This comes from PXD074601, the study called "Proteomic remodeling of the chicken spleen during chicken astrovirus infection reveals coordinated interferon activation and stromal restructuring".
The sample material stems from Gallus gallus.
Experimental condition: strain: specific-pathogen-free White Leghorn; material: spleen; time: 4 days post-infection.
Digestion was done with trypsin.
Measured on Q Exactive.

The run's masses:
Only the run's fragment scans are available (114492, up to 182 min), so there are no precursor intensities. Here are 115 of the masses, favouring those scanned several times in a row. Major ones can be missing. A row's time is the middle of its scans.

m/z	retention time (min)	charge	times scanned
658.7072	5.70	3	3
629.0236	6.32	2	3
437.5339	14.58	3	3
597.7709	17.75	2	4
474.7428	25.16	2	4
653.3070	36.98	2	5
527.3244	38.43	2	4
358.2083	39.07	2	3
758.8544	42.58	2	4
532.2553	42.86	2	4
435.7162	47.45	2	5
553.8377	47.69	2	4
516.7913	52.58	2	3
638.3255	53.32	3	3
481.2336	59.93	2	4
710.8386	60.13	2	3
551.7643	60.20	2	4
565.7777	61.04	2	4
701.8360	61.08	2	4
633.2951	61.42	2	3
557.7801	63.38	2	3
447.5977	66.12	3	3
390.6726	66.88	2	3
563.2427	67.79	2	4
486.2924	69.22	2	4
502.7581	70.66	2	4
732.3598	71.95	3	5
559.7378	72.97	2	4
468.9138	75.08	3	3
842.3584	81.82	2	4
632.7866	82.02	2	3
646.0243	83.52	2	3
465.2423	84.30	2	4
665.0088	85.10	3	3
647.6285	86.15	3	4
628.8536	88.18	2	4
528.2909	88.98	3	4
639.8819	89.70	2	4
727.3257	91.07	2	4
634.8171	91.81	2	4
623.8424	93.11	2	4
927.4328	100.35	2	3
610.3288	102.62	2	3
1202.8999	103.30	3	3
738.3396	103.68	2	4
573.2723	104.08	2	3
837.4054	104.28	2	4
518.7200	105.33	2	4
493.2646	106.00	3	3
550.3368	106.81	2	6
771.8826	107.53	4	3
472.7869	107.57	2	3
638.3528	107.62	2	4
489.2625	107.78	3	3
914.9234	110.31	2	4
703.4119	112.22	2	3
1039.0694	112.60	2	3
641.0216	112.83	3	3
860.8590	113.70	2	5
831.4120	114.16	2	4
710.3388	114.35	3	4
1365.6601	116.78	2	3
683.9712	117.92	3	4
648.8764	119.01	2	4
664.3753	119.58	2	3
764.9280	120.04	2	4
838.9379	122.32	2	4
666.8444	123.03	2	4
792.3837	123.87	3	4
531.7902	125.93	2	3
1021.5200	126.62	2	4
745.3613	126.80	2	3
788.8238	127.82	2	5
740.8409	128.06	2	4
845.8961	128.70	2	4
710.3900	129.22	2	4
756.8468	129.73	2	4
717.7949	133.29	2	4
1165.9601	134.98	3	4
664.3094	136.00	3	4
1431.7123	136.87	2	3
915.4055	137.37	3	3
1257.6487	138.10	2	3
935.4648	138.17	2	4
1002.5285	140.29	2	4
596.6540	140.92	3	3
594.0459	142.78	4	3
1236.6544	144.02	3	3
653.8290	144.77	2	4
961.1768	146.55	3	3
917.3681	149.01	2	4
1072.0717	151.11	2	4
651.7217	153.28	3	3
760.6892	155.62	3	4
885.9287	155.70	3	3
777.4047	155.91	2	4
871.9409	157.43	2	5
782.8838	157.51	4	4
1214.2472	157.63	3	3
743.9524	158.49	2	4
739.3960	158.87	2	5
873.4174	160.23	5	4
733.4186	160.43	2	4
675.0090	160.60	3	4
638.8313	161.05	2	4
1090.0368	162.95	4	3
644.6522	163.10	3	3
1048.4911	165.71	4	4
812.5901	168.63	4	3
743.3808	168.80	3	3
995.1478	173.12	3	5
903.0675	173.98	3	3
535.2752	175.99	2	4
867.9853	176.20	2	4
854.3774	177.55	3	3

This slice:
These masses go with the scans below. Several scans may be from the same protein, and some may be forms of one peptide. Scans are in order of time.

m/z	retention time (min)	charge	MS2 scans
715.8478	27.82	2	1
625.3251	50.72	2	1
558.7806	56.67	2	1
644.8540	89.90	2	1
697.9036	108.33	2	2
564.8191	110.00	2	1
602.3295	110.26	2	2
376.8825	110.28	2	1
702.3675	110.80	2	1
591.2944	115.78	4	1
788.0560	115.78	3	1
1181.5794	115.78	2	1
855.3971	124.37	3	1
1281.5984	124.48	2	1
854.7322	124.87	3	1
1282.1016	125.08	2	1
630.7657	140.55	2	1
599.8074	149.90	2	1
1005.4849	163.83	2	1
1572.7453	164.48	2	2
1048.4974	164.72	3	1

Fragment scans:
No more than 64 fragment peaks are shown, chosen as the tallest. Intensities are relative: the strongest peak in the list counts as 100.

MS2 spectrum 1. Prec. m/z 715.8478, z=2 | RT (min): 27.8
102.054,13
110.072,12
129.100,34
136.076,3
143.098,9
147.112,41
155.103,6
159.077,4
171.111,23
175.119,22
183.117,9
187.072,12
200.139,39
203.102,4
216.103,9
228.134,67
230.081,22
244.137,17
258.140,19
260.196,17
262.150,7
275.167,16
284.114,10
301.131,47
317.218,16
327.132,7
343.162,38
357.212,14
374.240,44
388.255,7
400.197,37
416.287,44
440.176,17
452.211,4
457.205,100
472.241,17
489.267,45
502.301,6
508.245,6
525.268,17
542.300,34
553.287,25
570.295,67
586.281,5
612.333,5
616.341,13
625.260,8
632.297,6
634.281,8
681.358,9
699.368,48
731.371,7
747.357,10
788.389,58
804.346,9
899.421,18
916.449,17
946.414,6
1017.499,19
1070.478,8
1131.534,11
Call: IGENTQGDNNLQK
ID confidence: 0.99
Runners-up: n/a
Assigned peaks:
102.054,immonium E
147.112,y1+
171.111,b2+
258.140,y2-NH3+
275.167,y2+
388.255,y3+
457.205,DNNL internal
502.301,y4+
616.341,y5+
731.371,y6+
788.389,y7+
899.421,y8-NH3+
916.449,y8+
1017.499,y9+
1131.534,y10+

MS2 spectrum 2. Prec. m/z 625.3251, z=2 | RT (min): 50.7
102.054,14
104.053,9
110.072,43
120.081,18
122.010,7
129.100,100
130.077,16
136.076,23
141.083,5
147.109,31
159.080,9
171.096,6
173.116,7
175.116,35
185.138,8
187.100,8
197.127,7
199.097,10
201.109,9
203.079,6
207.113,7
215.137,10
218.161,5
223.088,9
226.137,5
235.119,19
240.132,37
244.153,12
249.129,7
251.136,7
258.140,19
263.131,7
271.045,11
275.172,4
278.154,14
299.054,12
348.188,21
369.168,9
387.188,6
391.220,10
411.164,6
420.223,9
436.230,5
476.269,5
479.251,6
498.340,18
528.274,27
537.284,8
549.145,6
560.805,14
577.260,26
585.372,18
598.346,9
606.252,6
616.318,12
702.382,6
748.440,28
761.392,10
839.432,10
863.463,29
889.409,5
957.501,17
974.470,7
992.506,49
Call: EKEDYSPLIR
ID confidence: 0.99
Runners-up: n/a
Assigned peaks:
102.054,a1+
136.076,immonium Y
240.132,b2-H2O+
387.188,b3+
498.340,y4+
560.805,y9++
585.372,y5+
616.318,parent-H2O++
748.440,y6+
863.463,y7+
992.506,y8+

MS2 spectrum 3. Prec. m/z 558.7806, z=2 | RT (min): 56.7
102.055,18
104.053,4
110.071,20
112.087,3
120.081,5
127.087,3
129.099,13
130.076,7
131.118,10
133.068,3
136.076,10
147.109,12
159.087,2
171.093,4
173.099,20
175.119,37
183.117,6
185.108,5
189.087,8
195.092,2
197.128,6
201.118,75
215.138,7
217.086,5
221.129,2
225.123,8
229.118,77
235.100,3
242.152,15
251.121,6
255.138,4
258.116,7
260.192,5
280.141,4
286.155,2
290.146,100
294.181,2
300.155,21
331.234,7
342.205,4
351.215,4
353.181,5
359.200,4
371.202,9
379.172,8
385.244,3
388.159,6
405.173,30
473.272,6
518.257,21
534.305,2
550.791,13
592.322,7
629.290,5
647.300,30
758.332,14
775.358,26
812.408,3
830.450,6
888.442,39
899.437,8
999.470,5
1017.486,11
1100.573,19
Call: none found

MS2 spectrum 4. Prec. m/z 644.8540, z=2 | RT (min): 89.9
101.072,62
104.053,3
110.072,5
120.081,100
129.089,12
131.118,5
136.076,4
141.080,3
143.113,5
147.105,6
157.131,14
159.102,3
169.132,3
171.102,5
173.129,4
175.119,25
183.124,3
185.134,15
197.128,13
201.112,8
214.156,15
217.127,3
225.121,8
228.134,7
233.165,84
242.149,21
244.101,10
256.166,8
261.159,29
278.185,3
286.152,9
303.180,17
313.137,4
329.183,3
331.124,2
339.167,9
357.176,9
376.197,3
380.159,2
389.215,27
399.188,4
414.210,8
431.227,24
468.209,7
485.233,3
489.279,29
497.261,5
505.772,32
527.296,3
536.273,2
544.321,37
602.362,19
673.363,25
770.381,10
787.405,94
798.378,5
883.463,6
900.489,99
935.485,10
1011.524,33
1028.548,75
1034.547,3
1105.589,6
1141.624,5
Call: FLQLNELQQR
ID confidence: 0.99
Runners-up: n/a
Assigned peaks:
101.072,immonium Q
120.081,immonium F
175.119,y1+
214.156,LQ-CO internal
228.134,LN internal
233.165,a2+
242.149,LQ internal
261.159,b2+
286.152,y2-NH3+
303.180,y2+
339.167,LNE-H2O internal
357.176,LNE internal
389.215,b3+
414.210,y3-NH3+
485.233,QLNE internal
505.772,y8-H2O++
527.296,y4-NH3+
544.321,y4+
673.363,y5+
770.381,y6-NH3+
787.405,y6+
883.463,y7-NH3+
900.489,y7+
1011.524,y8-NH3+
1028.548,y8+
1141.624,y9+

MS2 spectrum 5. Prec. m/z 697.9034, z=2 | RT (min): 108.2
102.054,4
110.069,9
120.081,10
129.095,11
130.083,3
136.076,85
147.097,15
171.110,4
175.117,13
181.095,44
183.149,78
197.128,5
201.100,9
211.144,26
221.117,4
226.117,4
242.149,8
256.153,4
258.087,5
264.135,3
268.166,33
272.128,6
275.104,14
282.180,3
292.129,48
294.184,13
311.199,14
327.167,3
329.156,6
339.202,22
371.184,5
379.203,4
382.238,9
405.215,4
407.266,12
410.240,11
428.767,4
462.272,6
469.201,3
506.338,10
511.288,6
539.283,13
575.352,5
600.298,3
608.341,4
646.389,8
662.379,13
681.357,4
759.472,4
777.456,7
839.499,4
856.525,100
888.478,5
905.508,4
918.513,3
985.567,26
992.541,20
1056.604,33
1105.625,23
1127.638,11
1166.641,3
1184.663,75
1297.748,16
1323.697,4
Call: PLGAAEPLALSSLR
ID confidence: 0.99
Runners-up: n/a
Assigned peaks:
102.054,immonium E
175.117,y1+
183.149,a2+
211.144,b2+
242.149,LGA internal
268.166,b3+
282.180,PLA internal
339.202,b4+
410.240,b5+
428.767,y8++
462.272,y4+
511.288,a6+
539.283,b6+
575.352,y5+
646.389,y6+
759.472,y7+
839.499,y8-NH3+
856.525,y8+
985.567,y9+
1056.604,y10+
1127.638,y11+
1184.663,y12+
1297.748,y13+

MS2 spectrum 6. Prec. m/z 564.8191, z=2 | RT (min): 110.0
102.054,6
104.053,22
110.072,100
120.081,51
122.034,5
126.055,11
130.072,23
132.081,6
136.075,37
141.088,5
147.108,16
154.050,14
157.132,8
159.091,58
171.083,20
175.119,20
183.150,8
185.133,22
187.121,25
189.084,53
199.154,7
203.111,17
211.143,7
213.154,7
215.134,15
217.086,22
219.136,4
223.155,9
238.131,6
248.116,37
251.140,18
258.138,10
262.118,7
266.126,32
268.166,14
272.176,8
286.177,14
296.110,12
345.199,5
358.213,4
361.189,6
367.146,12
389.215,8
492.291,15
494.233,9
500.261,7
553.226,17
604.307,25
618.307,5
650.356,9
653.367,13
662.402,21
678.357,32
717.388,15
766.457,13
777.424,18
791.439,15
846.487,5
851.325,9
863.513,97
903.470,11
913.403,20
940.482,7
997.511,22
Call: GAHPLFAFLR
ID confidence: 0.90
Runners-up: n/a
Assigned peaks:
110.072,immonium H
120.081,immonium F
175.119,y1+
238.131,a3+
248.116,b3-H2O+
266.126,b3+
358.213,PLF internal
653.367,y5+
766.457,y6+
846.487,y7-NH3+
863.513,y7+

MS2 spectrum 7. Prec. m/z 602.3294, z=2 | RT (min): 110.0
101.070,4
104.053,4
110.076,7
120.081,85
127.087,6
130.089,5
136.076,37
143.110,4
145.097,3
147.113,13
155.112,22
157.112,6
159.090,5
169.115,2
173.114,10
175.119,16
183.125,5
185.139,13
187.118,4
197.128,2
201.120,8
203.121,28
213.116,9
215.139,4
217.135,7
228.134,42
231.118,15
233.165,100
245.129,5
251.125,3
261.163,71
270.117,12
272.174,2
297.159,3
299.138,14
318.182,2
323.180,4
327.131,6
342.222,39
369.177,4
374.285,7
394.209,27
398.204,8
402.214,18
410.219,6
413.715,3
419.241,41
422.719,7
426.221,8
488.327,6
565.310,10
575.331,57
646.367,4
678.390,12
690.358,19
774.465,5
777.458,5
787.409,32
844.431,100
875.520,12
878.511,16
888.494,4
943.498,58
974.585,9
Call: FLVGPDGVPFR
ID confidence: 0.99
Runners-up: n/a
Assigned peaks:
120.081,immonium F
175.119,y1+
197.128,VP internal
217.135,PF-CO internal
233.165,a2+
245.129,PF internal
261.163,b2+
327.131,GPDG internal
342.222,b3-H2O+
369.177,VGPD internal
394.209,y7++
402.214,y3-NH3+
413.715,y8-H2O++
419.241,y3+
422.719,y8++
575.331,y5+
690.358,y6+
787.409,y7+
844.431,y8+
943.498,y9+

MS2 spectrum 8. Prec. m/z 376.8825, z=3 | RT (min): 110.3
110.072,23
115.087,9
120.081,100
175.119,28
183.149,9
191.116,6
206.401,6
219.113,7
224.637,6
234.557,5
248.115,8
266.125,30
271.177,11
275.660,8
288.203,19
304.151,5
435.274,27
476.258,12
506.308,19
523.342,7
Call: GAHPLFAFLR
ID confidence: 0.99
Runners-up: n/a
Assigned peaks:
110.072,immonium H
120.081,immonium F
175.119,y1+
219.113,FA internal
248.115,b3-H2O+
266.125,b3+
271.177,y2-NH3+
288.203,y2+
435.274,y3+
476.258,b5+
506.308,y4+

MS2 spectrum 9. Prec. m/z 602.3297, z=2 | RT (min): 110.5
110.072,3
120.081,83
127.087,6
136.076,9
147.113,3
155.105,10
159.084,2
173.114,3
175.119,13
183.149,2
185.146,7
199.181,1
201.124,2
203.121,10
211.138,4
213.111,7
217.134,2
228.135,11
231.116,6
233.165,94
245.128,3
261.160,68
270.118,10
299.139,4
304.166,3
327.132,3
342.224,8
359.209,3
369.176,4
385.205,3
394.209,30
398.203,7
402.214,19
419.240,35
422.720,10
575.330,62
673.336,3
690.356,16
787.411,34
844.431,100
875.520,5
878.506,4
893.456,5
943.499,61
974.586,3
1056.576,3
The same precursor as scan 7. The peaks in common include that scan's y3+, y5+, y6+, y7+, y7++, y8+, y8++ and y9+.
Call: FLVGPDGVPFR
ID confidence: 0.99
Runners-up: n/a
Assigned peaks:
120.081,immonium F
175.119,y1+
217.134,PF-CO internal
233.165,a2+
245.128,PF internal
261.160,b2+
327.132,GPDG internal
369.176,VGPD internal
385.205,y7-H2O++
394.209,y7++
402.214,y3-NH3+
419.240,y3+
422.720,y8++
575.330,y5+
673.336,y6-NH3+
690.356,y6+
787.411,y7+
844.431,y8+
943.499,y9+
1056.576,y10+

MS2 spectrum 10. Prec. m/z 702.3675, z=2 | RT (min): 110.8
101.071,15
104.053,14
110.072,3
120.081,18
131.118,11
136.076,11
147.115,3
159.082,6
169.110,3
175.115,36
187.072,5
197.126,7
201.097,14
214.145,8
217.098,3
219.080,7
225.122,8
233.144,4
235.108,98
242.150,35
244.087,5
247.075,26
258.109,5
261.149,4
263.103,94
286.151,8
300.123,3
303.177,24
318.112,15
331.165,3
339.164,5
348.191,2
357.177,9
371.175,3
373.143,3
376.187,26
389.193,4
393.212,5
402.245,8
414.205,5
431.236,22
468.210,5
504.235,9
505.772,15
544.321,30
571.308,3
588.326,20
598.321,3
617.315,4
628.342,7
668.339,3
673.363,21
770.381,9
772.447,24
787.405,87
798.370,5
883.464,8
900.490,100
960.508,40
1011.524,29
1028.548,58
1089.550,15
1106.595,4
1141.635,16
Compared with scan 4, the neutral mass is about 115.03 Da heavier. Shared peaks include scan 4's y2+, y4+, y5+, y6+, y7+, y8+ and y9+. Shifted by that mass: that scan's b2+ to 376.187 (b3+ here).
Call: DFLQLNELQQR
ID confidence: 0.99
Runners-up: n/a
Assigned peaks:
101.071,immonium Q
120.081,immonium F
235.108,a2+
242.150,LQ internal
263.103,b2+
286.151,y2-NH3+
303.177,y2+
339.164,LNE-H2O internal
348.191,a3+
357.177,LNE internal
376.187,b3+
414.205,y3-NH3+
431.236,y3+
505.772,y8-H2O++
544.321,y4+
673.363,y5+
770.381,y6-NH3+
787.405,y6+
883.464,y7-NH3+
900.490,y7+
1011.524,y8-NH3+
1028.548,y8+
1141.635,y9+

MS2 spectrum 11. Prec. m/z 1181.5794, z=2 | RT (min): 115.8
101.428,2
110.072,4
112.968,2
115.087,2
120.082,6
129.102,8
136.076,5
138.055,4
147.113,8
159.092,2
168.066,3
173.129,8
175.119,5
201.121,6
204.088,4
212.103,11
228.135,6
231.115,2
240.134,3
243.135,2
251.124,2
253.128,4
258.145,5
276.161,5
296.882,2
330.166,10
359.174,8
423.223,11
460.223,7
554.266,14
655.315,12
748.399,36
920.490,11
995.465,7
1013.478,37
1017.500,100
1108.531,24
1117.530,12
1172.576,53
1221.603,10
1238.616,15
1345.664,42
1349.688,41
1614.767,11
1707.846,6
Call: SLEYVRPGN(deam)GFKPNFTMFEK
ID confidence: 0.99
Runners-up: n/a
Assigned peaks:
120.082,immonium F
129.102,y1-H2O+
136.076,immonium Y
147.113,y1+
173.129,a2+
201.121,b2+
212.103,PN internal
243.135,LE internal
258.145,y2-H2O+
330.166,b3+
359.174,PNF internal
423.223,y3+
460.223,PNFT internal
554.266,y4+
655.315,y5+
748.399,b6+
995.465,y8-H2O+
1013.478,y8+
1017.500,b9+
1108.531,b19++
1172.576,parent-H2O++
1221.603,b11+
1345.664,y11+
1349.688,b12+
1614.767,y14+
1707.846,b15+

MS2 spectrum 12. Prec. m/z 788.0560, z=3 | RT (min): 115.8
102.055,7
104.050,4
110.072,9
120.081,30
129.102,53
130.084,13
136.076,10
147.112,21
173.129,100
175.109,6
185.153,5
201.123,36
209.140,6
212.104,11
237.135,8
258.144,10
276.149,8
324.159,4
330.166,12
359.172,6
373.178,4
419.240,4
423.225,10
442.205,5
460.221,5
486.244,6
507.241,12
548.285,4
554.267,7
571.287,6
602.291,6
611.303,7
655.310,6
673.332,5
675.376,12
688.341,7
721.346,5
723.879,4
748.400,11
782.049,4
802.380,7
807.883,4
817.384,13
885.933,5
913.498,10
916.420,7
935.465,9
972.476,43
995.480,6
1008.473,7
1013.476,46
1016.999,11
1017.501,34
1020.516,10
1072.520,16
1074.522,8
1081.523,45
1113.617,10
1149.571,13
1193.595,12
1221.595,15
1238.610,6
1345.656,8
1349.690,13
Same neutral mass as scan 11, in a different charge state and at about the same time. The peaks in common include that scan's b11+, b12+, y1+, y3+, y4+, y5+, y8+ and y11+.
Call: SLEYVRPGN(deam)GFKPNFTMFEK
ID confidence: 0.95
Runners-up: n/a
Assigned peaks:
102.055,immonium E
120.081,immonium F
129.102,y1-H2O+
130.084,y1-NH3+
136.076,immonium Y
147.112,y1+
173.129,a2+
201.123,b2+
212.104,PN internal
258.144,y2-H2O+
330.166,b3+
359.172,PNF internal
419.240,YVR internal
423.225,y3+
460.221,PNFT internal
507.241,y8++
548.285,EYVR internal
554.267,y4+
571.287,y9++
602.291,b11-H2O++
611.303,b11++
655.310,y5+
673.332,y11++
721.346,y18+++
723.879,b13++
748.400,b6+
782.049,parent-H2O+++
802.380,y6+
807.883,y14++
885.933,y15++
916.420,y7+
935.465,y16++
995.480,y8-H2O+
1008.473,y17-NH3++
1013.476,y8+
1016.999,y17++
1017.501,b9+
1072.520,y18-H2O++
1074.522,b10+
1081.523,y18++
1193.595,a11+
1221.595,b11+
1345.656,y11+
1349.690,b12+

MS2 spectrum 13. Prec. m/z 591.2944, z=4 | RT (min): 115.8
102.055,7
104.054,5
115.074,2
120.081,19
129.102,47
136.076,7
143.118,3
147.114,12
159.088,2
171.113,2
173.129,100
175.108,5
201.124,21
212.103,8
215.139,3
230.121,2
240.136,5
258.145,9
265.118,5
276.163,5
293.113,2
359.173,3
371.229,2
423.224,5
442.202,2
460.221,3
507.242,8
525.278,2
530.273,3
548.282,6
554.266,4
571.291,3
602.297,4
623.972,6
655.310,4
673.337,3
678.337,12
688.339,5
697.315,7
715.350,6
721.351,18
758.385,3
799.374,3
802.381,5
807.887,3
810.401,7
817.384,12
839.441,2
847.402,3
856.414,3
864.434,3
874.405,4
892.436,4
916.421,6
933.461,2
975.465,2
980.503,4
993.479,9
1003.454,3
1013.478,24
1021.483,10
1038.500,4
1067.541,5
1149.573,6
Same neutral mass as scan 12, in a different charge state and at about the same time. Recurring here: scan 12's y6+, y7+, y8+, y8++, y9++, y11++, y14++ and y18+++.
Call: SLEYVRPGN(deam)GFKPNFTMFEK
ID confidence: 0.95
Runners-up: n/a
Assigned peaks:
102.055,immonium E
104.054,immonium M
120.081,immonium F
129.102,y1-H2O+
136.076,immonium Y
147.114,y1+
173.129,a2+
201.124,b2+
212.103,PN internal
258.145,y2-H2O+
265.118,EY-CO internal
293.113,EY internal
359.173,PNF internal
423.224,y3+
460.221,PNFT internal
507.242,y8++
548.282,EYVR internal
554.266,y4+
571.291,y9++
602.297,b11-H2O++
655.310,y5+
673.337,y11++
678.337,y17+++
721.351,y18+++
799.374,y14-NH3++
802.381,y6+
807.887,y14++
916.421,y7+
1013.478,y8+

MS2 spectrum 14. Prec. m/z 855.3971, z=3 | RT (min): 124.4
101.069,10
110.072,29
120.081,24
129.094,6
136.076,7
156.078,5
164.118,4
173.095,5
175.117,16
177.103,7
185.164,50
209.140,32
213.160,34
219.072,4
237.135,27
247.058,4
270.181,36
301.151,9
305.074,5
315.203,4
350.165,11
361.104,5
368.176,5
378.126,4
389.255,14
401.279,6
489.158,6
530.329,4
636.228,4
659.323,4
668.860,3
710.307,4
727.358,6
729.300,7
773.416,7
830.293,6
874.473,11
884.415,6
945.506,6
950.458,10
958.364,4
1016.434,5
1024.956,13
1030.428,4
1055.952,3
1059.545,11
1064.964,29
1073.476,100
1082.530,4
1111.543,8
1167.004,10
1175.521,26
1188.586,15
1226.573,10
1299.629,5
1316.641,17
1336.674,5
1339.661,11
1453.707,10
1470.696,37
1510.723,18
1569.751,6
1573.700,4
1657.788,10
Call: VLGFPC(mmts)NQFGHQENATNEEILR with an M+2 precursor
ID confidence: 0.90
Runners-up: n/a
Assigned peaks:
110.072,immonium H
120.081,immonium F
175.117,y1+
185.164,a2+
213.160,b2+
247.058,PC(mmts) internal
270.181,b3+
489.158,PC(mmts)NQ internal
530.329,y4+
636.228,PC(mmts)NQF internal
727.358,y12++
773.416,y6+
874.473,y7+
884.415,y15-H2O++
945.506,y8+
950.458,y16++
1016.434,y17-NH3++
1024.956,y17++
1059.545,y9+
1064.964,y18-NH3++
1073.476,y18++
1167.004,y20-NH3++
1175.521,y20++
1188.586,y10+
1299.629,y11-NH3+
1316.641,y11+
1453.707,y12+
1510.723,y13+
1657.788,y14+

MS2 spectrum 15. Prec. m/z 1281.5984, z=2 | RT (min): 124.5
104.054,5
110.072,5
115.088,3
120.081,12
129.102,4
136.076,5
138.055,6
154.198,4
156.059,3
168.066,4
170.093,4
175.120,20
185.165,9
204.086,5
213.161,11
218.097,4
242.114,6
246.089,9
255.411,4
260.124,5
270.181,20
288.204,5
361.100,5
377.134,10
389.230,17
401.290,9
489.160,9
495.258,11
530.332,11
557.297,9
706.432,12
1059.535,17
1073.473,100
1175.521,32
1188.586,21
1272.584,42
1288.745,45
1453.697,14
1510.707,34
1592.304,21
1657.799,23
Call: VLGFPC(mmts)NQFGHQENATNEEILR
ID confidence: 0.99
Runners-up: n/a
Assigned peaks:
110.072,immonium H
120.081,immonium F
175.120,y1+
185.165,a2+
213.161,b2+
270.181,b3+
288.204,y2+
361.100,PC(mmts)N internal
401.290,y3+
489.160,PC(mmts)NQ internal
530.332,y4+
1059.535,y9+
1073.473,y18++
1175.521,y20++
1188.586,y10+
1272.584,parent-H2O++
1453.697,y12+
1510.707,y13+
1657.799,y14+

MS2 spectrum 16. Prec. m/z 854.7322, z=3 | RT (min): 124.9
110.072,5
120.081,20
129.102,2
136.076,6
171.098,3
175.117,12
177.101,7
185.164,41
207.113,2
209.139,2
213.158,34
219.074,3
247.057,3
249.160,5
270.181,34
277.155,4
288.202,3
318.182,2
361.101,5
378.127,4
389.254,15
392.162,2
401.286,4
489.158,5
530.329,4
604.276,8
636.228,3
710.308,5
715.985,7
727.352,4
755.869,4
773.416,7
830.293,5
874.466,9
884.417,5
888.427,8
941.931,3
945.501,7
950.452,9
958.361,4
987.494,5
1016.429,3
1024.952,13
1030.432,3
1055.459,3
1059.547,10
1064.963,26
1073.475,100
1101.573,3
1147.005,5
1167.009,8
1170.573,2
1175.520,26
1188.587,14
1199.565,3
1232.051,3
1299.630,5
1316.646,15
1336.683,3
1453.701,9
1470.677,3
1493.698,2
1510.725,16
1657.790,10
The same neutral mass as scan 15, at another charge and at about the same time. Shared peaks include scan 15's y4+, y9+, y10+, y12+, y13+, y14+, y18++ and y20++.
Call: VLGFPC(mmts)NQFGHQENATNEEILR
ID confidence: 0.99
Runners-up: n/a
Assigned peaks:
110.072,immonium H
120.081,immonium F
175.117,y1+
185.164,a2+
213.158,b2+
247.057,PC(mmts) internal
270.181,b3+
288.202,y2+
318.182,LGF internal
361.101,PC(mmts)N internal
401.286,y3+
489.158,PC(mmts)NQ internal
530.329,y4+
636.228,PC(mmts)NQF internal
727.352,y12++
755.869,y13++
773.416,y6+
874.466,y7+
884.417,y15-H2O++
941.931,y16-NH3++
945.501,y8+
950.452,y16++
1016.429,y17-NH3++
1024.952,y17++
1059.547,y9+
1064.963,y18-NH3++
1073.475,y18++
1147.005,y19++
1167.009,y20-NH3++
1170.573,y10-H2O+
1175.520,y20++
1188.587,y10+
1232.051,y21++
1299.630,y11-NH3+
1316.646,y11+
1453.701,y12+
1493.698,y13-NH3+
1510.725,y13+
1657.790,y14+

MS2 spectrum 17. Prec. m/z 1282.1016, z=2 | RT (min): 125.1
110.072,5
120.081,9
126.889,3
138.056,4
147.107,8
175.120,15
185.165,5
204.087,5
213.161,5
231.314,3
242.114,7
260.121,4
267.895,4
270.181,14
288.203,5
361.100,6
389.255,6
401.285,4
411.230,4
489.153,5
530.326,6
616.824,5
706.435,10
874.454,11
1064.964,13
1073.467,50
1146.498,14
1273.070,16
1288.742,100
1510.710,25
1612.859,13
Call: VLGFPC(mmts)NQFGHQENATNEEILR with an M+1 precursor
ID confidence: 0.90
Runners-up: n/a
Assigned peaks:
110.072,immonium H
120.081,immonium F
175.120,y1+
185.165,a2+
213.161,b2+
270.181,b3+
288.203,y2+
361.100,PC(mmts)N internal
401.285,y3+
489.153,PC(mmts)NQ internal
530.326,y4+
874.454,y7+
1064.964,y18-NH3++
1073.467,y18++
1273.070,parent-NH3++
1510.710,y13+

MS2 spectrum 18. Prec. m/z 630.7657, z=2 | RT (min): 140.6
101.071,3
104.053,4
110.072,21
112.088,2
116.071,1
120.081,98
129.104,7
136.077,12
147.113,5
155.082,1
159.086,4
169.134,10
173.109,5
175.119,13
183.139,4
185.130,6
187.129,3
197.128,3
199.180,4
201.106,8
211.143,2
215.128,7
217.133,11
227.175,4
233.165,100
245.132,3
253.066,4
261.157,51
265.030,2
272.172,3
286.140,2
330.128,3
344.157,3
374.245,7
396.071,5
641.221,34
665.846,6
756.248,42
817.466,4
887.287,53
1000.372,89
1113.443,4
Call: FILMDC(mmts)MEGR
ID confidence: 0.99
Runners-up: n/a
Assigned peaks:
104.053,immonium M
112.088,immonium R-NH3
120.081,immonium F
175.119,y1+
199.180,IL-CO internal
227.175,IL internal
233.165,a2+
245.132,LM internal
261.157,b2+
265.030,DC(mmts) internal
344.157,y3-NH3+
374.245,b3+
396.071,MDC(mmts) internal
641.221,y5+
756.248,y6+
887.287,y7+
1000.372,y8+

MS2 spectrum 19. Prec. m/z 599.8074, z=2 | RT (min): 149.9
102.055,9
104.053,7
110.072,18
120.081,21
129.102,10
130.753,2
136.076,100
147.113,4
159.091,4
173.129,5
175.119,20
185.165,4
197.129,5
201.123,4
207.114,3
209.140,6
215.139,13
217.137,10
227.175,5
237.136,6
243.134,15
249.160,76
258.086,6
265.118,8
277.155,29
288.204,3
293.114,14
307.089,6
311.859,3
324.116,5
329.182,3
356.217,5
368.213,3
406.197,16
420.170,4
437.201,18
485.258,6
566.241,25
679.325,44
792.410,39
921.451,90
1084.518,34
Call: IYEILELC(mmts)R with an M+1 precursor
ID confidence: 0.99
Runners-up: n/a
Assigned peaks:
102.055,immonium E
136.076,immonium Y
175.119,y1+
215.139,EI-CO internal
227.175,IL internal
243.134,EI internal
249.160,a2+
265.118,YE-CO internal
277.155,b2+
293.114,YE internal
307.089,y2-NH3+
324.116,y2+
356.217,EIL internal
406.197,b3+
420.170,y3-NH3+
437.201,y3+
485.258,EILE internal
566.241,y4+
679.325,y5+
792.410,y6+
921.451,y7+
1084.518,y8+

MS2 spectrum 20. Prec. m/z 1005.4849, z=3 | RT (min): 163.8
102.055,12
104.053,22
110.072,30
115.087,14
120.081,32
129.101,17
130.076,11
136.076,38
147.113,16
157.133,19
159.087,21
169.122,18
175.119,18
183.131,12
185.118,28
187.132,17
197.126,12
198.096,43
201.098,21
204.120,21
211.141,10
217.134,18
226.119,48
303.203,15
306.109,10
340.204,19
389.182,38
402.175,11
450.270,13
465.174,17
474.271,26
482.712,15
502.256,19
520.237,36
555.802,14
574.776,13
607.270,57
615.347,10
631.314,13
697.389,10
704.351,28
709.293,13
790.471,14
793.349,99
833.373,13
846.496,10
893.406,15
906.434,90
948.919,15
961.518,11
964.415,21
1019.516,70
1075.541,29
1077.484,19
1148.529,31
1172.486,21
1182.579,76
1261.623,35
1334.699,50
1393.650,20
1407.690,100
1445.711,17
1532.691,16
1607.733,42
Call: ALPFPHDDPSALMTNPQYIIWSPVC(mmts)R
ID confidence: 0.90
Runners-up: n/a
Assigned peaks:
104.053,immonium M
110.072,immonium H
120.081,immonium F
136.076,immonium Y
157.133,a2+
175.119,y1+
226.119,PQ internal
389.182,PQY internal
465.174,PHDD internal
520.237,y4+
574.776,b11++
607.270,y5+
615.347,PQYII internal
631.314,b12++
704.351,y11++
709.293,PFPHDD internal
793.349,y6+
906.434,y7+
1019.516,y8+
1148.529,b11+
1182.579,y9+
1261.623,b12+
1407.690,y11+

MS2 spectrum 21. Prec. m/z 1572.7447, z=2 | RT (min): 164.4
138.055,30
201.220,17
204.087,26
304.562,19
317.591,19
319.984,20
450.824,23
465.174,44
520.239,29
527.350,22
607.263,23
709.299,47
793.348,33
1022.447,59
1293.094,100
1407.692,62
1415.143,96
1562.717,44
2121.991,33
Call: EALPFPHDDPSALMTNPQYIIWSPVC(mmts)R with an M+1 precursor
ID confidence: 0.60
Runners-up: n/a
Assigned peaks:
465.174,PHDD internal
520.239,y4+
607.263,y5+
793.348,y6+
1022.447,b9+
1407.692,y11+
2121.991,y18+

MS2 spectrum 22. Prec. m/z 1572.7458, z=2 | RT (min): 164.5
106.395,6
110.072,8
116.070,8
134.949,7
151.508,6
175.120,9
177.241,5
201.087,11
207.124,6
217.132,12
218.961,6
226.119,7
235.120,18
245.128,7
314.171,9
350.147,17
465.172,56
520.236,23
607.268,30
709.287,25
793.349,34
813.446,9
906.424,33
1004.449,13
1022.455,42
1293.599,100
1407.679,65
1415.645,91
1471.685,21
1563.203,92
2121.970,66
Call: EALPFPHDDPSALMTNPQYIIWSPVC(mmts)R with an M+1 precursor
ID confidence: 0.90
Runners-up: n/a
Assigned peaks:
110.072,immonium H
175.120,y1+
201.087,b2+
207.124,PH-CO internal
217.132,PF-CO internal
226.119,PQ internal
235.120,PH internal
245.128,PF internal
314.171,b3+
350.147,PHD internal
465.172,PHDD internal
520.236,y4+
607.268,y5+
793.349,y6+
906.424,y7+
1004.449,b9-H2O+
1022.455,b9+
1293.599,y22++
1407.679,y11+
1415.645,y24++

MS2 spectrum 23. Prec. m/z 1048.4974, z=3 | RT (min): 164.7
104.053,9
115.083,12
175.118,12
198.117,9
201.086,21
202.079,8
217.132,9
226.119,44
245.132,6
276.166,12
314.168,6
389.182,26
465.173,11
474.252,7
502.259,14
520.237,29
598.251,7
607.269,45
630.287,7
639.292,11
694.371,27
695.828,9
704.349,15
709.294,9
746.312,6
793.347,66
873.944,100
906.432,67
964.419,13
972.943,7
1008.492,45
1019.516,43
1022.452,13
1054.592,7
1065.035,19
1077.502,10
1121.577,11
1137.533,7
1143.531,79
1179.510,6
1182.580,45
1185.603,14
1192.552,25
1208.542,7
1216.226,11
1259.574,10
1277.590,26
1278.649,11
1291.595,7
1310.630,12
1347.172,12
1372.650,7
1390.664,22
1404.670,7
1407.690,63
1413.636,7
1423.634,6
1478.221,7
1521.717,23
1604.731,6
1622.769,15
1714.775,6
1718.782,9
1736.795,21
Relative to scan 20, the neutral mass is about 129.04 Da heavier. The peaks in common include scan 20's y4+, y5+, y6+, y7+, y8+, y9+, y11+ and y11++. Moved by the same mass, divided by the ion's charge: that scan's b11+ to 1277.590 (b12+ here), b11++ to 639.292 (b12++ here), b12+ to 1390.664 (b13+ here), b12++ to 695.828 (b13++ here).
Call: EALPFPHDDPSALMTNPQYIIWSPVC(mmts)R
ID confidence: 0.99
Runners-up: n/a
Assigned peaks:
104.053,immonium M
175.118,y1+
201.086,b2+
226.119,PQ internal
245.132,LM internal
314.168,b3+
389.182,PQY internal
465.173,PHDD internal
520.237,y4+
607.269,y5+
630.287,b12-H2O++
639.292,b12++
695.828,b13++
704.349,y11++
709.294,PFPHDD internal
793.347,y6+
906.432,y7+
972.943,b18-NH3++
1019.516,y8+
1022.452,b9+
1182.580,y9+
1259.574,b12-H2O+
1277.590,b12+
1310.630,y10+
1372.650,b13-H2O+
1390.664,b13+
1407.690,y11+
1521.717,b14+
1604.731,b15-H2O+
1718.782,b16-H2O+
1736.795,b16+

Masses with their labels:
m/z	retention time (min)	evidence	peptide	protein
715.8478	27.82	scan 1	IGENTQGDNNLQK	UBE3A
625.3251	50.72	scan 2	EKEDYSPLIR	UBE3A
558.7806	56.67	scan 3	unknown	-
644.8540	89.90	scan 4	FLQLNELQQR	a variant or close relative of GPX1
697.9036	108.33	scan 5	PLGAAEPLALSSLR	GPX1
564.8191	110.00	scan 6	GAHPLFAFLR	GPX1
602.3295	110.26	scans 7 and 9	FLVGPDGVPFR	GPX1
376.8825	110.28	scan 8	GAHPLFAFLR	GPX1
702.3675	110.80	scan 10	DFLQLNELQQR	a variant or close relative of GPX1
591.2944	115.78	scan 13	SLEYVRPGN(deam)GFKPNFTMFEK	GPX1
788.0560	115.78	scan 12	SLEYVRPGN(deam)GFKPNFTMFEK	GPX1
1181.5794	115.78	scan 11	SLEYVRPGN(deam)GFKPNFTMFEK	GPX1
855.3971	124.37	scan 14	VLGFPC(mmts)NQFGHQENATNEEILR with an M+2 precursor	GPX1
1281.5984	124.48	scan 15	VLGFPC(mmts)NQFGHQENATNEEILR	GPX1
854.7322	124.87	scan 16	VLGFPC(mmts)NQFGHQENATNEEILR	GPX1
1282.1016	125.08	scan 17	VLGFPC(mmts)NQFGHQENATNEEILR with an M+1 precursor	GPX1
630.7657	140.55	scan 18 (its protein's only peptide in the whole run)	FILMDC(mmts)MEGR	LAMTOR2 (rests on one peptide)
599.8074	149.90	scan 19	IYEILELC(mmts)R with an M+1 precursor	UBE3A
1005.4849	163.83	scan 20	ALPFPHDDPSALMTNPQYIIWSPVC(mmts)R	GPX1
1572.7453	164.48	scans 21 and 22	EALPFPHDDPSALMTNPQYIIWSPVC(mmts)R with an M+1 precursor	GPX1
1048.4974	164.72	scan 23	EALPFPHDDPSALMTNPQYIIWSPVC(mmts)R	GPX1

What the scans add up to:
- Scans 1, 2 and 19: 3 peptides of Ubiquitin-protein ligase E3A (UBE3A, A0A8V0YL05). These scans cover residues 170-188 and 254-266 of its 915 residues.
- Scans 4, 5, 6, 7, 8, 9, 10, 11, 12, 13, 14, 15, 16, 17, 20, 22 and 23: 9 peptides of Glutathione peroxidase 1 (GPX1, A0A8V1AGF3) or of its close relatives. Scan 21 may belong here too.